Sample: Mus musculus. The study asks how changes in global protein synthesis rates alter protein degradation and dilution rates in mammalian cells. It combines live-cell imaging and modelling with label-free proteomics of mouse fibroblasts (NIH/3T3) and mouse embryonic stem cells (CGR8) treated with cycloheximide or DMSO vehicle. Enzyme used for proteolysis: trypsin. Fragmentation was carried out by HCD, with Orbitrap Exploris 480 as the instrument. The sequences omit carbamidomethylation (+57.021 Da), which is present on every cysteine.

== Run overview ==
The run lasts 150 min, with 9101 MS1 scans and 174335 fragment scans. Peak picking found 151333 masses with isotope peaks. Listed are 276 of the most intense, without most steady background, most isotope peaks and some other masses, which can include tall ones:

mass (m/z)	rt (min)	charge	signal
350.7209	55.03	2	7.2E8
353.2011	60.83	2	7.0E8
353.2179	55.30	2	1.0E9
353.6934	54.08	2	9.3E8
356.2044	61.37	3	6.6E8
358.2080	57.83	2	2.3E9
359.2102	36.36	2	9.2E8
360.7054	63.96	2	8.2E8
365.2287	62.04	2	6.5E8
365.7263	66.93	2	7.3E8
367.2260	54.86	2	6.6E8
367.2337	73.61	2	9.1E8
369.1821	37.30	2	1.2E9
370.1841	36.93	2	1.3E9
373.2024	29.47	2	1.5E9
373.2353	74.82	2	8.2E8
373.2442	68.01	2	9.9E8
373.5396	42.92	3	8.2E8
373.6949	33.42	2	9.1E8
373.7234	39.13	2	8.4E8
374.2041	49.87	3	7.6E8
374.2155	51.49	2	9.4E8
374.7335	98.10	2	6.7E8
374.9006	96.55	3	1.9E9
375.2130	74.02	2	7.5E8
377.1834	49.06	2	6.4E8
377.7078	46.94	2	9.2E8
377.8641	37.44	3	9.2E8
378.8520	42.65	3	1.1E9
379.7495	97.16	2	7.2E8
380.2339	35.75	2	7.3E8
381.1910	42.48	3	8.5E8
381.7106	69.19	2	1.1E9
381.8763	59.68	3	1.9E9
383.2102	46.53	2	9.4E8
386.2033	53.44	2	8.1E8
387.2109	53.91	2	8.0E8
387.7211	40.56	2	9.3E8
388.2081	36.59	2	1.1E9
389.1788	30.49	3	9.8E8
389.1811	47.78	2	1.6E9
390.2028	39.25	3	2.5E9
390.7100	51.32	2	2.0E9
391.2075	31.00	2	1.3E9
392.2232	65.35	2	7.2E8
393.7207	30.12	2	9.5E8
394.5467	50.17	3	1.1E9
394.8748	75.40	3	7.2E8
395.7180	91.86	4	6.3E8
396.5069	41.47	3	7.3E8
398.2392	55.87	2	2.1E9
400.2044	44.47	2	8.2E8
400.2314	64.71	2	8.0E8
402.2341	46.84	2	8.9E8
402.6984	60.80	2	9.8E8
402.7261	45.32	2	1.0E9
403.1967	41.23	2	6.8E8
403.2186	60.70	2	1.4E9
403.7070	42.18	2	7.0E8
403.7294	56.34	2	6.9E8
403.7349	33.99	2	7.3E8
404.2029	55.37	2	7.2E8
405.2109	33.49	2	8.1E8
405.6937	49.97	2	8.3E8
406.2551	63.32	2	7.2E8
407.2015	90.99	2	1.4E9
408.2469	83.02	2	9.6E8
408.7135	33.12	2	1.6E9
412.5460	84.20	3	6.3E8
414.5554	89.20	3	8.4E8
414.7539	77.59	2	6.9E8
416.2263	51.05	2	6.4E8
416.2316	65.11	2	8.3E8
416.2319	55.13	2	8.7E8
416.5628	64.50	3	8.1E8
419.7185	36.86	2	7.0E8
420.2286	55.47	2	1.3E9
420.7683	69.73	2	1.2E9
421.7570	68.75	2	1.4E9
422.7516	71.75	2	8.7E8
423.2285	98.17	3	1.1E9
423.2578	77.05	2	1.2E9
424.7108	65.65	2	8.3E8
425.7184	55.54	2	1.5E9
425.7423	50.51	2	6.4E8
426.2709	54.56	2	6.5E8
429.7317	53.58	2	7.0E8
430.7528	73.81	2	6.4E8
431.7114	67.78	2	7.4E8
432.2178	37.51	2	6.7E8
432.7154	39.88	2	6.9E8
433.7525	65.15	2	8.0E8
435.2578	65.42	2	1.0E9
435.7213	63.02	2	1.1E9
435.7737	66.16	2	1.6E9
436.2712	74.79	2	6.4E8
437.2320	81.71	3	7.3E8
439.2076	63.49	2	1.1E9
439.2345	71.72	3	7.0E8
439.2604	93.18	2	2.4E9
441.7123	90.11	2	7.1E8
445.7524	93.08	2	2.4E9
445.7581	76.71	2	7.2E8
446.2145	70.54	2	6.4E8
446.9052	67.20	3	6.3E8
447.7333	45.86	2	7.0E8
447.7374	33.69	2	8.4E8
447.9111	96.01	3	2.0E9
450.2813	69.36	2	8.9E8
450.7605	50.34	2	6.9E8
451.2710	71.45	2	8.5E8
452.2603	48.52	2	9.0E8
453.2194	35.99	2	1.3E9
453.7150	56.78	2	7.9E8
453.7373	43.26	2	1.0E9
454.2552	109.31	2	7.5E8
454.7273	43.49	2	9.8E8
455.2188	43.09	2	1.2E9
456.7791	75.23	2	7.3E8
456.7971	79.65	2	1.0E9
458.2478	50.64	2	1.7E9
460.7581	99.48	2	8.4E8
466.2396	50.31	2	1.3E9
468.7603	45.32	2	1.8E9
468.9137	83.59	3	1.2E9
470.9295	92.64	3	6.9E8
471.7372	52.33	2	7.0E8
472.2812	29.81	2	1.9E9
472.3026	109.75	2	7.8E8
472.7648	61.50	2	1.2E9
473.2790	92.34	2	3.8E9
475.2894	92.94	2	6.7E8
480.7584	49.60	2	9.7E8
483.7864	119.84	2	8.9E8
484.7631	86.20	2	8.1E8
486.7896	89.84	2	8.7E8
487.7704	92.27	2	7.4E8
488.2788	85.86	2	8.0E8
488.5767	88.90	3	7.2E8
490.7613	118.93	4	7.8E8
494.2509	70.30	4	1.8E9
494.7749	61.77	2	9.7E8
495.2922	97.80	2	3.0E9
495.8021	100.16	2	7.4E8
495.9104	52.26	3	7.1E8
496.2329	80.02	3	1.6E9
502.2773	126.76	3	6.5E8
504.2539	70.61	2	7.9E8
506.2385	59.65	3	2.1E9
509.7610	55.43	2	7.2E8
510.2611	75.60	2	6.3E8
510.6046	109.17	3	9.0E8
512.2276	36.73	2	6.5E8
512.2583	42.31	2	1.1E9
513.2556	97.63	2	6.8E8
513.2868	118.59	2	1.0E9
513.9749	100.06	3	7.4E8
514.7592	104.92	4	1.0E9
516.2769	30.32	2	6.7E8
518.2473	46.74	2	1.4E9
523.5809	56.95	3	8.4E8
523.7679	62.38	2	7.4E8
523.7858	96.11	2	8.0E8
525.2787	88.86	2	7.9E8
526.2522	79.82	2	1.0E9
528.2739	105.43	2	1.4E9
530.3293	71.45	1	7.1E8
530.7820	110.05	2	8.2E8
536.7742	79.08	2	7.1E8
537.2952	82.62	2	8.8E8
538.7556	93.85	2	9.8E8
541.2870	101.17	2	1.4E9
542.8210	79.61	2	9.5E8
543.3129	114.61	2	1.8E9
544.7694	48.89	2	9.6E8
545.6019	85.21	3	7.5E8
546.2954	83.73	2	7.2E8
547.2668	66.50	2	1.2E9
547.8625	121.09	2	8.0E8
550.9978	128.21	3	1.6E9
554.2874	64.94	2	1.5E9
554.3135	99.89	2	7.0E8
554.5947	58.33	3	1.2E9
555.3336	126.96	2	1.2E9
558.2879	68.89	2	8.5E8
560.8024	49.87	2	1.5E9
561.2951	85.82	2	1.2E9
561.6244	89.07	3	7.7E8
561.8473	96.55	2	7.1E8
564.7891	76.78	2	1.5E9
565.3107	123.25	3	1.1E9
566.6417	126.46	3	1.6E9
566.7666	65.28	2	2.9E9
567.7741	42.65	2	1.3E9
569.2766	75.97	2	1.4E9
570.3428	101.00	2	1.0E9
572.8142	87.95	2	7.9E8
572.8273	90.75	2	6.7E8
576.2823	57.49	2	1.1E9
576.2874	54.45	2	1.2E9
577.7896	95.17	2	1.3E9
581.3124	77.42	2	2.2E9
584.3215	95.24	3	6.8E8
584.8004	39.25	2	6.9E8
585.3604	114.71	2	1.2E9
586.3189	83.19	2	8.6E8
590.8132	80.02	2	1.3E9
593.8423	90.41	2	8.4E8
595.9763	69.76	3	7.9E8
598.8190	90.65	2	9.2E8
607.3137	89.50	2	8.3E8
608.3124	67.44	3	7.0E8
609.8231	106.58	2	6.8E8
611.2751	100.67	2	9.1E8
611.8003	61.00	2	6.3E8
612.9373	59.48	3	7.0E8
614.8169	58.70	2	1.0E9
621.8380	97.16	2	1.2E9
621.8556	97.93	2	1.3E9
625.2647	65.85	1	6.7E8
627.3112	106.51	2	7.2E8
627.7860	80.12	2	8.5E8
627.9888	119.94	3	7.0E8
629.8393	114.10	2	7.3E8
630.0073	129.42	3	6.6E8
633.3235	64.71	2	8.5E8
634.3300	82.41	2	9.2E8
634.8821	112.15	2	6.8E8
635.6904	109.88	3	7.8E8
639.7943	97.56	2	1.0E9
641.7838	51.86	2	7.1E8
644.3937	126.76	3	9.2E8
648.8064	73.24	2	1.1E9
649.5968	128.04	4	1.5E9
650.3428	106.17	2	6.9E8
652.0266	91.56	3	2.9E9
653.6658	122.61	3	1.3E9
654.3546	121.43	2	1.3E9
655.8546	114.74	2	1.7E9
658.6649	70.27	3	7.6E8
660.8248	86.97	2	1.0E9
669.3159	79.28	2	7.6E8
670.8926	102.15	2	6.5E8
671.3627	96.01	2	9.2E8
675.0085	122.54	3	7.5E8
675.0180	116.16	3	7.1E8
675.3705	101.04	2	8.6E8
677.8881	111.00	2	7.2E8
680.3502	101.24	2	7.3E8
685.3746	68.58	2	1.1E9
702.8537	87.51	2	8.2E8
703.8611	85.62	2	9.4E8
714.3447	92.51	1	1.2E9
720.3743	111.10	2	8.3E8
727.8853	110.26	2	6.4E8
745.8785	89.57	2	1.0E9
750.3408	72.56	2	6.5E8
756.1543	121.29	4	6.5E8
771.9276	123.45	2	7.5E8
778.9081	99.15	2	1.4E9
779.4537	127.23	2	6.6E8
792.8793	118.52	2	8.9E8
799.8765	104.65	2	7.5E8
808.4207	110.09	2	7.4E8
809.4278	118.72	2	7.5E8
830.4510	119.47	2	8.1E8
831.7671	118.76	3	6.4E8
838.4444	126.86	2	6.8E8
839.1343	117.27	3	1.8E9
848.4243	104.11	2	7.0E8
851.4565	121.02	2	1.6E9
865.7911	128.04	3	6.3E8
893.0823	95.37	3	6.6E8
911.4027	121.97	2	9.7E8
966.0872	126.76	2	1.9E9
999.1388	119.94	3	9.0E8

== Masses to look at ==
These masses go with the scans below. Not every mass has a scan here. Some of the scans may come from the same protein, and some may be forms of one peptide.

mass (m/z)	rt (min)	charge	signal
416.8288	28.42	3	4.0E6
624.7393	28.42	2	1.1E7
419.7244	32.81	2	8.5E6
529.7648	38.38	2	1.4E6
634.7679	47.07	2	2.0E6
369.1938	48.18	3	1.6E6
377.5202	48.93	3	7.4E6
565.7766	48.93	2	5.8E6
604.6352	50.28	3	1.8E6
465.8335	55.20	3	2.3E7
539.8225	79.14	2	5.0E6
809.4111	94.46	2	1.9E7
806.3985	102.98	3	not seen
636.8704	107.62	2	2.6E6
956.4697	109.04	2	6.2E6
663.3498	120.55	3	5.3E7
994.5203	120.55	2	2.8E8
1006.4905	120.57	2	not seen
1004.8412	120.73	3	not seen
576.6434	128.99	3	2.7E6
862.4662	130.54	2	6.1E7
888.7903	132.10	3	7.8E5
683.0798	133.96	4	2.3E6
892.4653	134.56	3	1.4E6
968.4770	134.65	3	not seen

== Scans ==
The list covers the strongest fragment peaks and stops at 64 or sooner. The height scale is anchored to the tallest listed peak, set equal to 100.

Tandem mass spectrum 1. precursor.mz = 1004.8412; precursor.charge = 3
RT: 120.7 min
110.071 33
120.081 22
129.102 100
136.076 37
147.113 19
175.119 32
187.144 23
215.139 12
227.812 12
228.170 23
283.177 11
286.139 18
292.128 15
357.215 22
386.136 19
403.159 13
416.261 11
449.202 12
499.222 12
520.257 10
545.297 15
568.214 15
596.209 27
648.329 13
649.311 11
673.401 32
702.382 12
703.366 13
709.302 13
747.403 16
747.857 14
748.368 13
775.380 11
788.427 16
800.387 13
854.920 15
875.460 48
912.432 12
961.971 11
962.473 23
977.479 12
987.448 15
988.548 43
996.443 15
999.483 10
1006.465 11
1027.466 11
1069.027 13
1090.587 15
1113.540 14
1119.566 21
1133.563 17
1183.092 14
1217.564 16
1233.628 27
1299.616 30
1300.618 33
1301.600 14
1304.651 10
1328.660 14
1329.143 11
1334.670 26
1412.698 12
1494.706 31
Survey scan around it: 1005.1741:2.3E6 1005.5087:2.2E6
Sequence: VKEYQVETIVDTLCTNMLSDKEQLR, 0.99
Protein: Cullin-associated NEDD8-dissociated protein 1 (Cand1, Q6ZQ38)
What each peak is:
- 875.460: y7
- 988.548: y8
- 136.076: Y immonium
- 175.119: y1
- 673.401: y5
- 1494.706: y12
- 1233.628: y10
- 1334.670: y11
- 228.170: b2
- 187.144: internal-TI-CO
- 962.473: y16²⁺ iso1
- 357.215: b3
- 1119.566: y9
- 1133.563: y19²⁺
- 747.403: b6
- 788.427: y6
- 854.920: y14²⁺
- 545.297: y4
- 1090.587: b9
- 292.128: internal-YQ
- 747.857: y12²⁺
- 1183.092: y20²⁺
- 1328.660: y22²⁺
- 1069.027: y18²⁺
- 703.366: b12²⁺
- 648.329: b5
- 912.432: y15²⁺
- 215.139: internal-TI
- 977.479: b8
- 416.261: y3
- 961.971: y16²⁺
- 1304.651: b11

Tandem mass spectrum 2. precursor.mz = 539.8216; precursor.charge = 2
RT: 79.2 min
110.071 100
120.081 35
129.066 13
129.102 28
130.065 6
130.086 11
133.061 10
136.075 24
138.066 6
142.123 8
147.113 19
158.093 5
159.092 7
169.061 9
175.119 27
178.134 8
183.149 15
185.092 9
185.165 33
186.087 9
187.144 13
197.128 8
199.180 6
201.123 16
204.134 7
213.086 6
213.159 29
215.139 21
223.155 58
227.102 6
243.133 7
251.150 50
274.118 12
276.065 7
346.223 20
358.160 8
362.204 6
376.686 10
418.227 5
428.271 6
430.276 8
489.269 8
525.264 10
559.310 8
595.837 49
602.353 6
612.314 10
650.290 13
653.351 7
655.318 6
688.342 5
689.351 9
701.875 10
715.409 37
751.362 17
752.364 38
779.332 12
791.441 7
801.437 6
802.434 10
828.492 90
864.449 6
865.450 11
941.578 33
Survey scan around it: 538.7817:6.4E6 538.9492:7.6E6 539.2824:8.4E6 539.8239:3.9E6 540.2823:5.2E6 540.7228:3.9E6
Sequence: HLLGVEAALR, 0.99
Protein: Ras GTPase-activating protein 4 (Rasa4, Q6PFQ7)
What each peak is:
- 110.071: H immonium
- 828.492: y8
- 223.155: a2
- 251.150: b2
- 715.409: y7
- 941.578: y9
- 175.119: y1
- 346.223: b3-H2O
- 430.276: y4
- 791.441: b8
- 158.093: y1-NH3
Likely also present: IEDLSQQAQLAAAEK (3+, m/z 538.95): y1 147.113, b2 243.133, b3 358.160, y4 418.227, y5 489.269, y6 602.353

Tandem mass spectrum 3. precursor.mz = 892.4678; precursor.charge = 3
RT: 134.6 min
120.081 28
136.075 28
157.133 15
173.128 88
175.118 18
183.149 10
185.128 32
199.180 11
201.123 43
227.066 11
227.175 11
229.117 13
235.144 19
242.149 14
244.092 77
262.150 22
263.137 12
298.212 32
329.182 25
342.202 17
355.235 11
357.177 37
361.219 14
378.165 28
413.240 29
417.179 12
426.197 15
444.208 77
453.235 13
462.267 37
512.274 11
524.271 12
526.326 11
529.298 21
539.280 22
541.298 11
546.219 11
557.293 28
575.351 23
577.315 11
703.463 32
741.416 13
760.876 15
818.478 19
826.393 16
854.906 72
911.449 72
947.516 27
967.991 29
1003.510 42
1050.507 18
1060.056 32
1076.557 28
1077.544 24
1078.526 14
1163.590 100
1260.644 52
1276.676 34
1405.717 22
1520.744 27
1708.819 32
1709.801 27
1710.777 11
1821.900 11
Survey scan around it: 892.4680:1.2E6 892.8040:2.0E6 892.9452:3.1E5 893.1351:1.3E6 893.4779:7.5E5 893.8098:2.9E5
Sequence: SLQDIIAILGMDELSEEDKLTVSR, 0.99
Protein: ATP synthase F(1) complex catalytic subunit beta, mitochondrial (Atp5f1b, P56480)
What each peak is:
- 1163.590: y10
- 173.128: a2
- 444.208: b4
- 244.092: internal-QD
- 854.906: y15²⁺
- 911.449: y16²⁺
- 201.123: b2
- 1003.510: y18²⁺
- 357.177: internal-LQD
- 462.267: y4
- 1276.676: y11
- 1708.819: y15
- 298.212: internal-IIA
- 1060.056: y19²⁺
- 185.128: internal-IA
- 413.240: internal-DIIA
- 967.991: y17²⁺
- 1076.557: y9
- 557.293: b5
- 1520.744: y13
- 947.516: y8
- 329.182: b3
- 575.351: y5
- 1405.717: y12
- 539.280: b5-H2O
- 262.150: y2
- 529.298: a5
- 818.478: y7
- 175.118: y1
- 342.202: internal-DII
- 826.393: y14²⁺
- 760.876: y13²⁺
- 157.133: internal-IA-CO
- 426.197: b4-H2O
- 242.149: internal-LQ
- 361.219: y3
- 741.416: b7
- 229.117: internal-DI
- 417.179: internal-LGMD
- 1821.900: y16
- 355.235: internal-AILG
- 227.175: internal-II
- 199.180: internal-II-CO

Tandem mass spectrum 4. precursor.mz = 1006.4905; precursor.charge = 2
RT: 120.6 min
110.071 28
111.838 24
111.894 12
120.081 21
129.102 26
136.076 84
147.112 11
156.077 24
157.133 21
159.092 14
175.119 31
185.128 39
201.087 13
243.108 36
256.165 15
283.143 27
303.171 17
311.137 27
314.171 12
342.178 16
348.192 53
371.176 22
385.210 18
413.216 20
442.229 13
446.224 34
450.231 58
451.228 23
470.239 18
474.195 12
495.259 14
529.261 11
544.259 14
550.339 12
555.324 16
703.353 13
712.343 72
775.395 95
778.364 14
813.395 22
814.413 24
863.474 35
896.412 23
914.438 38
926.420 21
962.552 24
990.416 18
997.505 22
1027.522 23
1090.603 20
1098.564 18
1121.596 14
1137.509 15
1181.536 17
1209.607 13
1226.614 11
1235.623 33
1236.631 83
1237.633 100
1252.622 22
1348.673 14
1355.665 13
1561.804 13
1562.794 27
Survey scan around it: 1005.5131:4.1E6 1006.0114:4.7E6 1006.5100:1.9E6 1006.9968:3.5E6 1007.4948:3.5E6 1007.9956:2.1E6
Sequence: AIAELGIYPAVDPLDSTSR, carrying an aluminium ion in place of three protons (+23.958 Da) at an undetermined site, 0.40
Protein: ATP synthase F(1) complex catalytic subunit beta, mitochondrial (Atp5f1b, P56480), if the peptide is right
What each peak is:
- 775.395: y7
- 136.076: Y immonium
- 450.231: y4
- 185.128: b2
- 914.438: y17²⁺
- 175.119: y1
- 997.505: prec-H2O²⁺
- 157.133: a2
- 385.210: b4
- 1181.536: y11
- 256.165: b3
- 314.171: internal-IAE

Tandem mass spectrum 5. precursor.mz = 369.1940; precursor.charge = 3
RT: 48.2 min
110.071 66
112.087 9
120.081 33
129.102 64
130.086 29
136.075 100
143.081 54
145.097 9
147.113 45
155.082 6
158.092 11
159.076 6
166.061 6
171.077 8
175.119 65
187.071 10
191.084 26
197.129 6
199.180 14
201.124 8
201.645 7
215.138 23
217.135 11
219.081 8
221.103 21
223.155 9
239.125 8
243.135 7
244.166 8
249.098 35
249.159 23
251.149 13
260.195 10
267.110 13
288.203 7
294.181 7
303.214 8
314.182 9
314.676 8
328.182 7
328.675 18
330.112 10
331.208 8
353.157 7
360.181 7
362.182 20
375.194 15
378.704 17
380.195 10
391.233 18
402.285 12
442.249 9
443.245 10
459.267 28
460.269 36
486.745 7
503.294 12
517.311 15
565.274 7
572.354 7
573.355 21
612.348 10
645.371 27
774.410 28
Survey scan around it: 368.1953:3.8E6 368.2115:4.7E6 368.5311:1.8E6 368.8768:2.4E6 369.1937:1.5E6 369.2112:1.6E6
Sequence: SMIEQDVKR, 0.99
Protein: TBC1 domain family member 5 (Tbc1d5, Q80XQ2)
What each peak is:
- 175.119: y1
- 774.410: y6
- 645.371: y5
- 191.084: a2
- 378.704: y6-H2O²⁺
- 517.311: y4
- 402.285: y3
- 158.092: y1-NH3
- 112.087: R-NH3 immonium
- 314.182: y5-H2O²⁺
- 303.214: y2
- 314.676: y5-NH3²⁺
- 219.081: b2
- 201.645: y3²⁺

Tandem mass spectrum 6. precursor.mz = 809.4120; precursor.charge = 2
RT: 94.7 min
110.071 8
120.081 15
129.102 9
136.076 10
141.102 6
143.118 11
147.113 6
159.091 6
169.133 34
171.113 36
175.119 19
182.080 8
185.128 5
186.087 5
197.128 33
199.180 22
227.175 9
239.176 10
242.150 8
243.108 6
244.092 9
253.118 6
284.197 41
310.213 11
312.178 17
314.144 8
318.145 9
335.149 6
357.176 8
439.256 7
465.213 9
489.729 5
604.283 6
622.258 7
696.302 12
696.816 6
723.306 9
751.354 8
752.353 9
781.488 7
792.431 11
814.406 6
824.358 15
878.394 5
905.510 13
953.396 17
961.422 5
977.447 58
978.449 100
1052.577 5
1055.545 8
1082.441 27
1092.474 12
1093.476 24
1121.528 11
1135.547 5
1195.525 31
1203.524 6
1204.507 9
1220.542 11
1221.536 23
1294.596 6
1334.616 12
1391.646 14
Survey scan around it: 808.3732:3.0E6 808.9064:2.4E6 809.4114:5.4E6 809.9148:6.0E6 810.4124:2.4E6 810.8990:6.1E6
Sequence: LIPVIEETTSAECR, 0.99
Protein: Ras GTPase-activating protein 4 (Rasa4, Q6PFQ7)
What each peak is:
- 1195.525: y10
- 1082.441: y9
- 199.180: a2
- 175.119: y1
- 953.396: y8
- 824.358: y7
- 1391.646: y12
- 310.213: internal-IPV
- 227.175: b2
- 723.306: y6
- 439.256: internal-PVIE
- 622.258: y5
- 1294.596: y11
- 335.149: y2

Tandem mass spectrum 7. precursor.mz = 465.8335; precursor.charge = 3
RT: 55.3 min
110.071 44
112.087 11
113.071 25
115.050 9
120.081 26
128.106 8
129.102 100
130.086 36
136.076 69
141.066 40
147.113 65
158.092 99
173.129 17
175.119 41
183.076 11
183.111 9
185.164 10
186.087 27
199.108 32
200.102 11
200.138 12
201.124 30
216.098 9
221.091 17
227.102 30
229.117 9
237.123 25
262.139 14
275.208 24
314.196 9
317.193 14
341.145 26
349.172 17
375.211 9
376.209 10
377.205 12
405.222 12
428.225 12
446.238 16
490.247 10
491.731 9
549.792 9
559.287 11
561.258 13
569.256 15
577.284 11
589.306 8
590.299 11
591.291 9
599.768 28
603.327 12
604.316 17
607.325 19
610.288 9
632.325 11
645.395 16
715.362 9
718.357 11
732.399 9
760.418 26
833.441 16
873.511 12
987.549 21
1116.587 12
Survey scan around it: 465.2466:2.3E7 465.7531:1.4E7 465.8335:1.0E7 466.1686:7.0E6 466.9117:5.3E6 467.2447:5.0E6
Sequence: no confident match

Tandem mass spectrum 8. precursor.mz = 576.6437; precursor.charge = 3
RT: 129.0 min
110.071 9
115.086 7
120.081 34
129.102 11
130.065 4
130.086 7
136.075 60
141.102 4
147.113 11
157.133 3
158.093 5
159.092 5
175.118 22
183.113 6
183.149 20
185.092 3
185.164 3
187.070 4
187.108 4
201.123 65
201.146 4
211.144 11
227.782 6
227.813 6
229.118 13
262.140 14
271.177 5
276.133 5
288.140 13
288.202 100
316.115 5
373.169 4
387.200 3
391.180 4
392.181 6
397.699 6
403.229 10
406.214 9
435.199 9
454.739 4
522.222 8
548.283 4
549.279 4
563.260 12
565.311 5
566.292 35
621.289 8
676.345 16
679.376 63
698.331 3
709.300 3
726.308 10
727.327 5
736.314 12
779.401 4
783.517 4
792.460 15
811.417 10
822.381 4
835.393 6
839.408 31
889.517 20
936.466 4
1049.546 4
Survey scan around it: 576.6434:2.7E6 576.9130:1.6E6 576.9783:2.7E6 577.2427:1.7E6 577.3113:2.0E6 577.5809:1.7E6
Sequence: IPW[Trp->Kynurenin]FQYPIIYDIR, 0.85
Protein: Prohibitin-2 (Phb2, O35129)
What each peak is:
- 288.202: y2
- 201.123: internal-DI-CO
- 679.376: y5
- 136.075: Y immonium
- 566.292: y4
- 120.081: F immonium
- 839.408: b6
- 175.118: y1
- 889.517: y7
- 183.149: a2
- 676.345: b5
- 792.460: y6
- 229.118: internal-DI
- 563.260: internal-PW[Trp->Kynurenin]FQ
- 211.144: b2
- 403.229: y3
- 811.417: a6
- 435.199: internal-PW[Trp->Kynurenin]F
- 392.181: internal-IYD
- 271.177: y2-NH3
- 159.092: W immonium
- 158.093: y1-NH3
- 276.133: internal-FQ
- 822.381: b6-NH3
- 1049.546: b8
- 548.283: b4
- 936.466: b7

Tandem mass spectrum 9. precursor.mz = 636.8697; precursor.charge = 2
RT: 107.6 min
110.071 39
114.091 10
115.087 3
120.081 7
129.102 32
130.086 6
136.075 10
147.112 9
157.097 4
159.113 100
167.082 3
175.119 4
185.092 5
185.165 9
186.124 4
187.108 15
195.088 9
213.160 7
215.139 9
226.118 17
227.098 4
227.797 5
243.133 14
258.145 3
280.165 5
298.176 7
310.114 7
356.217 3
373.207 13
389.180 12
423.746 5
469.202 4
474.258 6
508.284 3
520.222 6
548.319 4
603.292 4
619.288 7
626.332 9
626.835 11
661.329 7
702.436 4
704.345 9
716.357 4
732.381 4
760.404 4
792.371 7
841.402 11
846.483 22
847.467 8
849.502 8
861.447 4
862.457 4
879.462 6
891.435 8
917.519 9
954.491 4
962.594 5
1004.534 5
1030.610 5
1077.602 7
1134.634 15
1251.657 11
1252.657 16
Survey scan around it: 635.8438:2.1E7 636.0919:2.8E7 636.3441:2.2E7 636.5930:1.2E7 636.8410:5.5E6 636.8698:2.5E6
Sequence: LEIAPQIYGLR, 0.90
Protein: TBC1 domain family member 5 (Tbc1d5, Q80XQ2)
What each peak is:
- 846.483: y7
- 243.133: b2
- 136.075: Y immonium
- 215.139: a2
- 917.519: y8
- 1030.610: y9
- 423.746: y7²⁺
- 175.119: y1
- 508.284: y4
- 356.217: b3

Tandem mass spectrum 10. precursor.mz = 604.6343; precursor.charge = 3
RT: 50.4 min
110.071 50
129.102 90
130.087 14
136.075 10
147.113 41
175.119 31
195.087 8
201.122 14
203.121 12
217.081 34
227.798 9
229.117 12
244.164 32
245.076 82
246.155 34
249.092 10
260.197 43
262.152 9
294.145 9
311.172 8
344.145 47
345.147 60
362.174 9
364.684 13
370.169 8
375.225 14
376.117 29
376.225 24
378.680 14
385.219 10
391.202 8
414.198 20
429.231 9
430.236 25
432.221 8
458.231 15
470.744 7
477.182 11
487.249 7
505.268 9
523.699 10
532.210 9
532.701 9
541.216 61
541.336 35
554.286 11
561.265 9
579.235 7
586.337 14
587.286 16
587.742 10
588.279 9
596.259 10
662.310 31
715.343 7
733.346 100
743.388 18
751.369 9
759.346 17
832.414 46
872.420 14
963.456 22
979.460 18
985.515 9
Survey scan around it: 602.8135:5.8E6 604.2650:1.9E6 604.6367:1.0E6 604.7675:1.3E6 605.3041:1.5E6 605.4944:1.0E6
Sequence: NPVHNGHALLMQDTHK, 0.90
Protein: Bifunctional 3'-phosphoadenosine 5'-phosphosulfate synthase 1 (Papss1, Q60967)
What each peak is:
- 129.102: y1-H2O
- 110.071: H immonium
- 147.113: y1
- 414.198: b8²⁺
- 759.346: y6
- 130.087: y1-NH3
- 378.680: b7²⁺
- 385.219: y3
- 985.515: y8
- 294.145: b3-NH3
- 751.369: y13²⁺
- 370.169: b7-NH3²⁺
- 311.172: b3
- 470.744: b9²⁺

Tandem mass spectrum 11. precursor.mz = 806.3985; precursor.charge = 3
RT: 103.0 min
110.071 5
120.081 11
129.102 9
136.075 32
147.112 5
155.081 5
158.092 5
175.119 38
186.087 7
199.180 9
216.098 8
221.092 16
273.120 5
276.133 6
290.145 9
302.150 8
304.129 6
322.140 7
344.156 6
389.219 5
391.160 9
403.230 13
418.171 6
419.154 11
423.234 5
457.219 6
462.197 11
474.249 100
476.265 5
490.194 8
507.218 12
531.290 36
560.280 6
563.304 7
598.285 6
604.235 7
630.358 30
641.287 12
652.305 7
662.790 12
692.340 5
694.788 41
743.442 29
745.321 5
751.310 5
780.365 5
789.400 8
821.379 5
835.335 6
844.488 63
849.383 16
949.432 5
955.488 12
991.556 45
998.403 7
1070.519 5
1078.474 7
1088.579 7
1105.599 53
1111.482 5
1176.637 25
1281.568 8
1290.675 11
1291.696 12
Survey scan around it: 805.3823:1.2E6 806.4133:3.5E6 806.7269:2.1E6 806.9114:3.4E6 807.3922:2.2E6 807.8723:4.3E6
Sequence: HPLQSEEQEVGIDPLFSYSNK, 0.90
Protein: TBC1 domain family member 5 (Tbc1d5, Q80XQ2)
What each peak is:
- 136.075: Y immonium
- 955.488: y8
- 120.081: F immonium
- 129.102: y1-H2O
- 1078.474: b9
- 563.304: b5
- 598.285: y5
- 949.432: b8
- 476.265: b4
- 147.112: y1
- 692.340: b6
- 821.379: b7
- 1070.519: y9
- 780.365: b14²⁺
- 110.071: H immonium
Likely also present: YGTNANFTLVQLDR (2+, m/z 806.41): y1 175.119, b2 221.092, y2 290.145, b3 322.140, y3 403.230, b5 507.218, y4 531.290, y5 630.358, y6 743.442, y7 844.488, y8 991.556, y9 1105.599, y10 1176.637, y11 1290.675

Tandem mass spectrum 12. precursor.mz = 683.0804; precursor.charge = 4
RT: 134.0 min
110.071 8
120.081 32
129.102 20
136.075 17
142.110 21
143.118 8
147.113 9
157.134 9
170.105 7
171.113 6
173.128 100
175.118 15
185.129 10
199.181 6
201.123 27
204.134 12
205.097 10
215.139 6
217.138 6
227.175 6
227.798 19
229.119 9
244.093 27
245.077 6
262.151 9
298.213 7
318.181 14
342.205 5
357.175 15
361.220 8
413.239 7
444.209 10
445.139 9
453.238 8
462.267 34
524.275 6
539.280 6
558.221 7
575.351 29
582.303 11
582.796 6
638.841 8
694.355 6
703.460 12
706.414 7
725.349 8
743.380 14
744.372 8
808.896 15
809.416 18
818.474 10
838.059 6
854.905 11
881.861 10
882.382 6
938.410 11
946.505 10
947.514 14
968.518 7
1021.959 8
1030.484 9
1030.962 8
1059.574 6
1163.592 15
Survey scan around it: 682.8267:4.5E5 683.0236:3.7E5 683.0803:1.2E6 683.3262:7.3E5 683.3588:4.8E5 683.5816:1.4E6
Relative to scan 3, this peptide measures about 53.91 Da heavier. Recurring here: that scan's y1, y2, y3, y4, y5, y7, y8 and y10. Shifted by that mass, divided by the ion's charge: scan 3's y18²⁺ to 1030.484.
Sequence: SLQDIIAILGM[Oxidation]DELSEEDKLTVSR and a calcium ion in place of two protons (+37.947 Da), position not fixed by the fragments, 0.90
Protein: ATP synthase F(1) complex catalytic subunit beta, mitochondrial (Atp5f1b, P56480)
What each peak is:
- 173.128: a2
- 462.267: y4
- 575.351: y5
- 201.123: b2
- 244.093: internal-QD
- 175.118: y1
- 1163.592: y10
- 357.175: internal-LQD
- 947.514: y8
- 582.303: y10²⁺
- 818.474: y7
- 185.129: internal-IA
- 444.209: b4
- 262.151: y2
- 157.134: internal-IA-CO
- 1030.484: y18²⁺
- 229.119: internal-DI
- 361.220: y3
- 143.118: internal-LG-CO
- 1021.959: y18-NH3²⁺
- 638.841: y11²⁺
- 298.213: internal-IIA
- 413.239: internal-DIIA
- 171.113: internal-LG
- 539.280: b5-H2O
- 245.077: internal-ED
- 227.175: internal-II
- 199.181: internal-II-CO
- 694.355: y12-H2O²⁺
- 215.139: internal-LT
- 342.205: internal-DII

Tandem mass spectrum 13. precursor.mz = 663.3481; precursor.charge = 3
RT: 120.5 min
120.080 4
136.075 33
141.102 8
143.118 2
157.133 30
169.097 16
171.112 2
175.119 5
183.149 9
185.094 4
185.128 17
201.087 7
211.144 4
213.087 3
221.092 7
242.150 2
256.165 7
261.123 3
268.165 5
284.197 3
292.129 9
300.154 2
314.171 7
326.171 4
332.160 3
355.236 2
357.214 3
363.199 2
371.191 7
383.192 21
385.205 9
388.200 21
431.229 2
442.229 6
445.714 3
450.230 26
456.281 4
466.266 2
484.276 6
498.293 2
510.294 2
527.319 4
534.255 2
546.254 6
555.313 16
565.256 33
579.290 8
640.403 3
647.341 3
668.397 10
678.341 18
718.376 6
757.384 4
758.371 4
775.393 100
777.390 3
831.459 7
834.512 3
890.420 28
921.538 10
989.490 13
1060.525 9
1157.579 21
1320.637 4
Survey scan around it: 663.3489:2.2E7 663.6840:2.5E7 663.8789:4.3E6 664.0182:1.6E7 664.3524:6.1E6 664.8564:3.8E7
Sequence: AIAELGIYPAVDPLDSTSR, 0.99
Protein: ATP synthase F(1) complex catalytic subunit beta, mitochondrial (Atp5f1b, P56480)
What each peak is:
- 775.393: y7
- 136.075: Y immonium
- 565.256: y5
- 157.133: a2
- 890.420: y8
- 450.230: y4
- 383.192: internal-PAVD
- 1157.579: y11
- 388.200: y7²⁺
- 678.341: y6
- 185.128: b2
- 169.097: internal-PA
- 555.313: b6
- 989.490: y9
- 668.397: b7
- 183.149: internal-PL-CO
- 385.205: b4
- 1060.525: y10
- 579.290: y11²⁺
- 141.102: internal-PA-CO
- 831.459: b8
- 371.191: internal-AELG
- 201.087: internal-AE
- 256.165: b3
- 314.171: internal-IAE
- 268.165: internal-PAV
- 175.119: y1
- 326.171: internal-DPL
- 527.319: a6
- 757.384: y7-H2O
- 211.144: internal-PL
- 1320.637: y12
- 758.371: y7-NH3
- 332.160: internal-YPA
- 640.403: a7
- 261.123: internal-YP
- 213.087: internal-DP
- 445.714: y8²⁺
- 357.214: a4
- 284.197: internal-LGI
- 171.112: internal-LG
- 431.229: internal-GIYP
- 498.293: b5
- 300.154: internal-ELG
- 363.199: y3
- 143.118: internal-LG-CO

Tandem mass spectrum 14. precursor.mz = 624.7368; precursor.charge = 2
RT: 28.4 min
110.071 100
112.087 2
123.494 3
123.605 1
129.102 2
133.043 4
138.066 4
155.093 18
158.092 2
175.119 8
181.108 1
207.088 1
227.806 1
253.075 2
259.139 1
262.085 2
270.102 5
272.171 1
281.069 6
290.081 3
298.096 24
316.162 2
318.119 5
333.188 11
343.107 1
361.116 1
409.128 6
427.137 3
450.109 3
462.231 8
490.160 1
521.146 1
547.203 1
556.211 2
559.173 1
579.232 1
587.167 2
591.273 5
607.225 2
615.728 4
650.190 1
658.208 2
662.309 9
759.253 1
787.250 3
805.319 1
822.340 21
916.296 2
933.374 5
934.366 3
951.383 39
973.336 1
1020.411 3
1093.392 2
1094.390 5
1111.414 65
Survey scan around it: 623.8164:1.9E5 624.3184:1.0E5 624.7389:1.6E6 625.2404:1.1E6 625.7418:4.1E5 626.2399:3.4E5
Sequence: HCECAEEGTR, 0.99
Protein: Cullin-associated NEDD8-dissociated protein 1 (Cand1, Q6ZQ38)
What each peak is:
- 110.071: H immonium
- 1111.414: y9
- 951.383: y8
- 298.096: b2
- 822.340: y7
- 333.188: y3
- 662.309: y6
- 175.119: y1
- 462.231: y4
- 409.128: b3-H2O
- 270.102: a2
- 591.273: y5
- 933.374: y8-H2O
- 1094.390: y9-NH3
- 615.728: prec-H2O²⁺
- 133.043: C(cam) immonium
- 290.081: internal-CE
- 787.250: b6
- 427.137: b3
- 450.109: internal-CEC
- 158.092: y1-NH3
- 658.208: b5
- 262.085: internal-CE-CO
- 556.211: y9²⁺
- 916.296: b7
- 316.162: y3-NH3
- 112.087: R-NH3 immonium
- 587.167: b4
- 805.319: y7-NH3
- 259.139: y2-NH3
- 559.173: a4
- 521.146: internal-CECA
- 361.116: internal-ECA
- 490.160: internal-ECAE
- 343.107: internal-ECA-H2O
- 547.203: y9-H2O²⁺
- 759.253: a6

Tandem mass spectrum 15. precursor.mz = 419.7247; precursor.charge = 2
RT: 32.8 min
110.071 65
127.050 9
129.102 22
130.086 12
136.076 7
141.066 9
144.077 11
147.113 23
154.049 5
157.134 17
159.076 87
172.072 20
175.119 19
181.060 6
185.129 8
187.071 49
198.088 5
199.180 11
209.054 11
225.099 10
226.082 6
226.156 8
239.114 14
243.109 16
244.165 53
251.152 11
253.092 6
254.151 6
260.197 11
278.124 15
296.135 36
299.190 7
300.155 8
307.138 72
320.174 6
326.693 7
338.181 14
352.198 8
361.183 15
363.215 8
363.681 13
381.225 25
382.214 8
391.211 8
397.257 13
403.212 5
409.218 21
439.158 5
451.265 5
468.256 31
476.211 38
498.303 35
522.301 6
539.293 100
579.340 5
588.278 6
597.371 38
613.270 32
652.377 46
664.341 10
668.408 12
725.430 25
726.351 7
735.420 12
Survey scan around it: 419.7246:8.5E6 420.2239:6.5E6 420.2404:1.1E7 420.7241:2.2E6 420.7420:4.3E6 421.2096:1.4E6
Sequence: DALASHPK, 0.99
Protein: Ras GTPase-activating protein 4 (Rasa4, Q6PFQ7)
What each peak is:
- 539.293: y5
- 159.076: a2
- 110.071: H immonium
- 244.165: y2
- 187.071: b2
- 652.377: y6
- 296.135: internal-ASH
- 468.256: y4
- 381.225: y3
- 147.113: y1
- 129.102: y1-H2O
- 409.218: internal-LASH
- 157.134: internal-AL-CO
- 278.124: internal-ASH-H2O
- 130.086: y1-NH3
- 225.099: internal-SH
- 185.129: internal-AL
- 226.156: y2-H2O
- 363.215: y3-H2O
- 300.155: b3
- 326.693: y6²⁺

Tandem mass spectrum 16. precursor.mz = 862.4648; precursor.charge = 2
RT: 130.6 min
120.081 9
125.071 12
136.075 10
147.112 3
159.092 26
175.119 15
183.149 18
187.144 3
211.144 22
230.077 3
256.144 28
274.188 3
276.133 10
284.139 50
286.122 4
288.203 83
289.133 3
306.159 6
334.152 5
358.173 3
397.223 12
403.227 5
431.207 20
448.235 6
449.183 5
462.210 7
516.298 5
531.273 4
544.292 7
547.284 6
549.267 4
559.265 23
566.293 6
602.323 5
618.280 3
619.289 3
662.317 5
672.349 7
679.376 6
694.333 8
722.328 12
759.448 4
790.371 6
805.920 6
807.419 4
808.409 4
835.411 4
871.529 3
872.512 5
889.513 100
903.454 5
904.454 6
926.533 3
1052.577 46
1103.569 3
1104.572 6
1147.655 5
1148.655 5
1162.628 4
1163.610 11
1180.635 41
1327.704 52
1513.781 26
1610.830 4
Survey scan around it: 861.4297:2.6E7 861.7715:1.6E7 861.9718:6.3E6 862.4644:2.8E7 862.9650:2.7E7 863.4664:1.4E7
Compared with scan 8, the neutral mass is about 3.99 Da lighter. Recurring here: scan 8's b2, y1, y2, y3, y4, y5 and y7. Moved by the same mass: that scan's b4 to 544.292, b5 to 672.349, b6 to 835.411.
Sequence: IPWFQYPIIYDIR, 0.99
Protein: Prohibitin-2 (Phb2, O35129)
What each peak is:
- 889.513: y7
- 288.203: y2
- 1327.704: y10
- 284.139: internal-PW
- 1052.577: y8
- 1180.635: y9
- 256.144: internal-PW-CO
- 159.092: W immonium
- 1513.781: y11
- 559.265: internal-PWFQ
- 211.144: b2
- 431.207: internal-PWF
- 183.149: a2
- 175.119: y1
- 722.328: internal-PWFQY
- 397.223: b3
- 1163.610: y9-NH3
- 276.133: internal-FQ
- 136.075: Y immonium
- 120.081: F immonium
- 672.349: b5
- 462.210: internal-WFQ
- 544.292: b4
- 679.376: y5
- 306.159: internal-WF-CO
- 566.293: y4
- 805.920: y12²⁺
- 403.227: y3
- 334.152: internal-WF
- 516.298: a4
- 835.411: b6
- 807.419: a6
- 549.267: y4-NH3
- 1610.830: y12
- 1162.628: y9-H2O

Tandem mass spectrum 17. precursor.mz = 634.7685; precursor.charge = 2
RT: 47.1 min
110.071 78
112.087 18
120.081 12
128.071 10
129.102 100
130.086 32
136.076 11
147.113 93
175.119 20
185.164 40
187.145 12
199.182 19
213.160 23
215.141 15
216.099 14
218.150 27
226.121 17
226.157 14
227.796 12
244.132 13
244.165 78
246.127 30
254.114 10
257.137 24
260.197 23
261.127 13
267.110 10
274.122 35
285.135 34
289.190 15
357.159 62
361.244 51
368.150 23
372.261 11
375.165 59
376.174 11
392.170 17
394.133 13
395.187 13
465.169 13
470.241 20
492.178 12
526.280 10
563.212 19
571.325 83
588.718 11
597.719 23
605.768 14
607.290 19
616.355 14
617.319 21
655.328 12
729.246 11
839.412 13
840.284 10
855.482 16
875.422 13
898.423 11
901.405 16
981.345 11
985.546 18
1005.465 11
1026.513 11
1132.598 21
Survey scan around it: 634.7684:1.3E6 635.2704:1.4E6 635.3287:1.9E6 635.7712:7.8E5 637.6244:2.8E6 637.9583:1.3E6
Sequence: unidentified

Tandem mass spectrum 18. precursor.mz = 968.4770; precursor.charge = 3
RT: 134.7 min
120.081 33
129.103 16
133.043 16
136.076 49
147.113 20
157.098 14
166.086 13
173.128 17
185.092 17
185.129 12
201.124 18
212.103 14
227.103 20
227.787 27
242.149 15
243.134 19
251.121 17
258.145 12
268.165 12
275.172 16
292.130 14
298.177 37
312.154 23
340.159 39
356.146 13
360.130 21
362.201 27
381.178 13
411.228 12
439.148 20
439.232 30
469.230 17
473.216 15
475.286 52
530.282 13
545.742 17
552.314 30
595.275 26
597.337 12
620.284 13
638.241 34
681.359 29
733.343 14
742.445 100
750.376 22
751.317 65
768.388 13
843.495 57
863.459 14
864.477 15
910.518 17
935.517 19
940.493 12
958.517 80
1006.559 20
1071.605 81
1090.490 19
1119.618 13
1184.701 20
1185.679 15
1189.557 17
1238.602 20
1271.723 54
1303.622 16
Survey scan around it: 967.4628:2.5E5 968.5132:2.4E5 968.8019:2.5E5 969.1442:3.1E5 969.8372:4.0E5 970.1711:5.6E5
Sequence: SPLMSEFQSQISSNPELAAIFESIQK and a sodium ion in place of a proton (+21.982 Da), position not fixed by the fragments, 0.40
Protein: Cullin-associated NEDD8-dissociated protein 1 (Cand1, Q6ZQ38), if the peptide is right
What each peak is:
- 475.286: y4
- 298.177: b3
- 120.081: F immonium
- 1006.559: y9
- 147.113: y1
- 935.517: y8
- 185.092: b2
- 1303.622: y23²⁺
- 129.103: y1-H2O
- 275.172: y2
- 864.477: y7
- 157.098: a2
- 258.145: y2-NH3

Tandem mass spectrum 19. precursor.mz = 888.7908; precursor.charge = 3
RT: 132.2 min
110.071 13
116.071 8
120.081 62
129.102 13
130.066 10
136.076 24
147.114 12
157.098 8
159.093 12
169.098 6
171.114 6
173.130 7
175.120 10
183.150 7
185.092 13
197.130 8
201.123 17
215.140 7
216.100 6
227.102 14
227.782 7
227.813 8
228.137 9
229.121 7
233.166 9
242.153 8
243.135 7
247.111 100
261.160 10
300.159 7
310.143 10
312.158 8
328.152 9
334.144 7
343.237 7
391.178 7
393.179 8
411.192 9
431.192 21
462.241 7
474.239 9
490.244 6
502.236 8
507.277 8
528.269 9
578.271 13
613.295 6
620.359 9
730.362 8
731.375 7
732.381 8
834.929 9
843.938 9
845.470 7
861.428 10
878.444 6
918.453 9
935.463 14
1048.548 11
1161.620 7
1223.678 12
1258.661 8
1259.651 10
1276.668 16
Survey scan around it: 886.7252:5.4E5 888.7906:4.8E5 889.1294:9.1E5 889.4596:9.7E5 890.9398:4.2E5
Sequence: QHAAVLEEGILDPETTVVAIFPSPM, 0.90
Protein: Bifunctional 3'-phosphoadenosine 5'-phosphosulfate synthase 1 (Papss1, Q60967)
What each peak is:
- 247.111: y2
- 120.081: F immonium
- 431.192: y4
- 201.123: internal-TV
- 1276.668: b12
- 935.463: b9
- 227.102: internal-PE
- 185.092: internal-PS
- 110.071: H immonium
- 578.271: y5
- 1048.548: b10
- 1259.651: b12-NH3
- 861.428: b8-NH3
- 310.143: internal-PET-H2O
- 261.160: internal-IF
- 918.453: b9-NH3
- 233.166: internal-IF-CO
- 620.359: b6
- 528.269: internal-PETTV
- 843.938: b16-H2O²⁺
- 328.152: internal-PET
- 732.381: b7-NH3
- 1258.661: b12-H2O
- 157.098: internal-PS-CO
- 507.277: b5
- 242.153: internal-AAV
- 173.130: internal-TV-CO
- 229.121: internal-LD
- 243.135: internal-LE
- 215.140: internal-LE-CO
- 300.159: internal-EGI
- 334.144: y3
- 731.375: b7-H2O
- 1161.620: b11
- 391.178: b4-NH3
- 490.244: b5-NH3
- 878.444: b8
- 171.114: internal-AV

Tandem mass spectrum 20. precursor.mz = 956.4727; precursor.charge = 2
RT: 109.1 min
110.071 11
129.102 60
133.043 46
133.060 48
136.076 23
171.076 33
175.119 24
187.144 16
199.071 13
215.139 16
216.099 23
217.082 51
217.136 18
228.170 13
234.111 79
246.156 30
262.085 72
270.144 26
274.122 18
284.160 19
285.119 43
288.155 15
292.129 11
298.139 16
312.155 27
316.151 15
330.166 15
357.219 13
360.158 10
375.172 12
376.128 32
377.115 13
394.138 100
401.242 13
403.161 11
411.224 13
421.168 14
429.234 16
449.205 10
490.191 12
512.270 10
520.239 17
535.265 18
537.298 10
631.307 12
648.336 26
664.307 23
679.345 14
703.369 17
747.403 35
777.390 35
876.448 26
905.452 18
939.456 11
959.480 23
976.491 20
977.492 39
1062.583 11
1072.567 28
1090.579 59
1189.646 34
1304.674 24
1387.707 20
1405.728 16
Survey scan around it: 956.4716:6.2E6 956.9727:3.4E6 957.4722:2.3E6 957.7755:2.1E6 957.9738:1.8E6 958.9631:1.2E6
Relative to scan 1, this peptide measures about 1100.57 Da lighter. Recurring here: scan 1's b2, b3, b5, b6, b8, b9, b11 and b12²⁺. Moved by the same mass: scan 1's y10 to 133.060 (y1 here), y12 to 394.138 (y3 here).
Sequence: VKEYQVETIVDTLCTN, 0.99
Protein: Cullin-associated NEDD8-dissociated protein 1 (Cand1, Q6ZQ38)
What each peak is:
- 394.138: y3
- 234.111: y2
- 262.085: internal-CT
- 1090.579: b9
- 217.082: y2-NH3
- 133.060: y1
- 133.043: C(cam) immonium
- 977.492: b8
- 747.403: b6
- 1189.646: b10
- 376.128: y3-H2O
- 1072.567: b9-H2O
- 312.155: internal-VET-H2O
- 648.336: b5
- 876.448: b7
- 1304.674: b11
- 959.480: b8-H2O
- 136.076: Y immonium
- 216.099: y2-H2O
- 1387.707: b12-H2O
- 274.122: internal-LC
- 520.239: internal-EYQV
- 703.369: b12²⁺
- 187.144: internal-TI-CO
- 1405.728: b12
- 429.234: internal-TIVD
- 215.139: internal-TI
- 298.139: internal-VDT-H2O
- 316.151: internal-VDT
- 330.166: internal-VET
- 421.168: internal-EYQ
- 377.115: y3-NH3
- 357.219: b3
- 228.170: b2
- 375.172: internal-TLC
- 490.191: y4-NH3
- 631.307: b5-NH3
- 403.161: internal-EYQ-H2O
- 292.129: internal-YQ
- 1062.583: a9

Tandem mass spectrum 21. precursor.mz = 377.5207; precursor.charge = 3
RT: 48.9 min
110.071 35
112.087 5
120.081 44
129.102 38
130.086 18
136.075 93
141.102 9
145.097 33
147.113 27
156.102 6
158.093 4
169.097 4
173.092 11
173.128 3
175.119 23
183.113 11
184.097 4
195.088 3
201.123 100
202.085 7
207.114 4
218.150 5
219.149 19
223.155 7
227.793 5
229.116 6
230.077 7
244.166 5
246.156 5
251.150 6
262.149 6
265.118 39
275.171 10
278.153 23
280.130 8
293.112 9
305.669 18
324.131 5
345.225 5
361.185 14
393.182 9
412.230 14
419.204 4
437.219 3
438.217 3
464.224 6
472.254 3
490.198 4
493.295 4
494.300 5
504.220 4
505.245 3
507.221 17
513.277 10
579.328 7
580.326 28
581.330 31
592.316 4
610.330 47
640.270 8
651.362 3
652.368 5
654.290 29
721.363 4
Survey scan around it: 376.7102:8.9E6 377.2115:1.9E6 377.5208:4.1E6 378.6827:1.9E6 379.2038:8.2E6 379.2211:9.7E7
Sequence: DLYEPTHGAK, 0.99
Protein: Bifunctional 3'-phosphoadenosine 5'-phosphosulfate synthase 1 (Papss1, Q60967)
What each peak is:
- 201.123: a2
- 136.075: Y immonium
- 610.330: y6
- 265.118: internal-YE-CO
- 129.102: y1-H2O
- 110.071: H immonium
- 147.113: y1
- 130.086: y1-NH3
- 305.669: y6²⁺
- 361.185: y7-H2O²⁺
- 412.230: y4
- 513.277: y5
- 275.171: y3
- 293.112: internal-YE
- 229.116: b2
- 464.224: internal-PTHGA
- 218.150: y2
- 721.363: y7-H2O
- 592.316: y6-H2O
- 195.088: internal-HG

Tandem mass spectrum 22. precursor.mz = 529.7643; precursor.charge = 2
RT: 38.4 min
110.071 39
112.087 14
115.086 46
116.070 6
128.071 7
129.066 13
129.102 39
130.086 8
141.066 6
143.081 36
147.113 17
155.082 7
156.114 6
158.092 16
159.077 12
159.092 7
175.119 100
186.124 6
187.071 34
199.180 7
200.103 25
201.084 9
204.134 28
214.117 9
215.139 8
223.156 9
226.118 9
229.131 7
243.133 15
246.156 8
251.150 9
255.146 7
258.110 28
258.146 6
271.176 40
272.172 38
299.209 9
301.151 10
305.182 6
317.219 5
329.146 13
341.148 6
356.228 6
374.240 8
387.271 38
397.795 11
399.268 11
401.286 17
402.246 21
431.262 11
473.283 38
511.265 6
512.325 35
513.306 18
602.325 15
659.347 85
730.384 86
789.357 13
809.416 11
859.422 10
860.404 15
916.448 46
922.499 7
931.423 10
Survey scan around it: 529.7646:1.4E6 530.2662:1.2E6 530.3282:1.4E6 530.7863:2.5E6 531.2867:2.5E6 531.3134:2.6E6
Sequence: AAGEAGEAGVAR, 0.99
Protein: Splicing factor ESS-2 homolog (Ess2, O70279)
What each peak is:
- 175.119: y1
- 730.384: y8
- 659.347: y7
- 916.448: y10
- 115.086: a2
- 473.283: y5
- 143.081: b2
- 187.071: internal-GE
- 258.110: internal-AGE
- 200.103: b3
- 402.246: y4
- 158.092: y1-NH3
- 602.325: y6
- 112.087: R-NH3 immonium
- 129.066: internal-AG
- 329.146: b4
- 159.077: internal-GE-CO
- 301.151: a4
- 859.422: y9
- 246.156: y2
- 229.131: y2-NH3

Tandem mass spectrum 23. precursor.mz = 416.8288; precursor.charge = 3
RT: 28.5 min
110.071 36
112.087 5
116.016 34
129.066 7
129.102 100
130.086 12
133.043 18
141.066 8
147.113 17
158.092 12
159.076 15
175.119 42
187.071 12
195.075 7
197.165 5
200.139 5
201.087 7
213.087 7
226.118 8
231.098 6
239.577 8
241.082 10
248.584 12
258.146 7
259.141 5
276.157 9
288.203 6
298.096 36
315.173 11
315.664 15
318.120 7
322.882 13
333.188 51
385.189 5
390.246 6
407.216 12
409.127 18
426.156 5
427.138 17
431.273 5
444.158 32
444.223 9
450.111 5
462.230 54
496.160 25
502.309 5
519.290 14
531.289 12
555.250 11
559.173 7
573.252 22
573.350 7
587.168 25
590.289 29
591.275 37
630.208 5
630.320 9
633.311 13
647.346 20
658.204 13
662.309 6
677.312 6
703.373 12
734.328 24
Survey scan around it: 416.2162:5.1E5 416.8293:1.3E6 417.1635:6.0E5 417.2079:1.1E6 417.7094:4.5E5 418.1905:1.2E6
The same neutral mass as scan 14, in a different charge state and at about the same time. Shared peaks include scan 14's b3, b4, b5, y1, y3, y4, y5 and y6.
Sequence: HCECAEEGTR, 0.99
Protein: Cullin-associated NEDD8-dissociated protein 1 (Cand1, Q6ZQ38)
What each peak is:
- 462.230: y4
- 333.188: y3
- 175.119: y1
- 591.275: y5
- 110.071: H immonium
- 298.096: b2
- 587.168: b4
- 133.043: C(cam) immonium
- 409.127: b3-H2O
- 427.138: b3
- 658.204: b5
- 158.092: y1-NH3
- 315.173: y3-H2O
- 444.223: y4-H2O
- 559.173: a4
- 662.309: y6
- 630.208: a5
- 259.141: y2-NH3
- 450.111: internal-CEC
- 112.087: R-NH3 immonium

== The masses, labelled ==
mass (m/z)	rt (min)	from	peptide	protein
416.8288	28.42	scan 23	HCECAEEGTR	Cand1
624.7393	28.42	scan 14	HCECAEEGTR	Cand1
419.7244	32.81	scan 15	DALASHPK	Rasa4
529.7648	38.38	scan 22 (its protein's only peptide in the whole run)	AAGEAGEAGVAR	Ess2 (rests on one peptide)
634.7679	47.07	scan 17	no label	-
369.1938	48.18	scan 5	SMIEQDVKR	Tbc1d5
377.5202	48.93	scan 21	DLYEPTHGAK	Papss1
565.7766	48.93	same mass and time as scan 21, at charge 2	DLYEPTHGAK	Papss1
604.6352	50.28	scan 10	NPVHNGHALLMQDTHK	Papss1
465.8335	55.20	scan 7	no label	-
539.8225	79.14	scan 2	HLLGVEAALR	Rasa4
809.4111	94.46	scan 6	LIPVIEETTSAECR	Rasa4
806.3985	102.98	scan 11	HPLQSEEQEVGIDPLFSYSNK	Tbc1d5
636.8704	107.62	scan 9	LEIAPQIYGLR	Tbc1d5
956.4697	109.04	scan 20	VKEYQVETIVDTLCTN	Cand1
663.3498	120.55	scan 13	AIAELGIYPAVDPLDSTSR	Atp5f1b
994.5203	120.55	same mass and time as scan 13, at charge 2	AIAELGIYPAVDPLDSTSR	Atp5f1b
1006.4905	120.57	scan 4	AIAELGIYPAVDPLDSTSR plus an aluminium ion in place of three protons (+23.958 Da), site not determined (only a guess)	Atp5f1b, if the peptide is right
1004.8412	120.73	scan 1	VKEYQVETIVDTLCTNMLSDKEQLR	Cand1
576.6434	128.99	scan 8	IPW[Trp->Kynurenin]FQYPIIYDIR	Phb2
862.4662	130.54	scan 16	IPWFQYPIIYDIR	Phb2
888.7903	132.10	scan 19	QHAAVLEEGILDPETTVVAIFPSPM	Papss1
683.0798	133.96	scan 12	SLQDIIAILGM[Oxidation]DELSEEDKLTVSR and a calcium ion in place of two protons (+37.947 Da), position not fixed by the fragments	Atp5f1b
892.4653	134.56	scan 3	SLQDIIAILGMDELSEEDKLTVSR	Atp5f1b
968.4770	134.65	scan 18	SPLMSEFQSQISSNPELAAIFESIQK plus a sodium ion in place of a proton (+21.982 Da), site not determined (only a guess)	Cand1, if the peptide is right

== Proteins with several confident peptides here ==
- Scans 1, 14, 20 and 23: 3 peptides of Cullin-associated NEDD8-dissociated protein 1 (Cand1, Q6ZQ38). These scans cover residues 79-103 and 939-948 of its 1230 residues. Scan 18 may belong here too.
- Scans 2, 6 and 15: 3 peptides of Ras GTPase-activating protein 4 (Rasa4, Q6PFQ7). These scans cover residues 92-99, 289-302 and 732-741 of its 802 residues.
- Scans 3, 12 and 13: 2 peptides of ATP synthase F(1) complex catalytic subunit beta, mitochondrial (Atp5f1b, P56480). These scans cover residues 388-406 and 433-456 of its 529 residues. Scan 4 may belong here too.
- Scans 5, 9 and 11: 3 peptides of TBC1 domain family member 5 (Tbc1d5, Q80XQ2). These scans cover residues 10-30, 161-169 and 323-333 of its 815 residues.
- Scans 10, 19 and 21: 3 peptides of Bifunctional 3'-phosphoadenosine 5'-phosphosulfate synthase 1 (Papss1, Q60967). These scans cover residues 422-437, 471-495 and 535-544 of its 624 residues.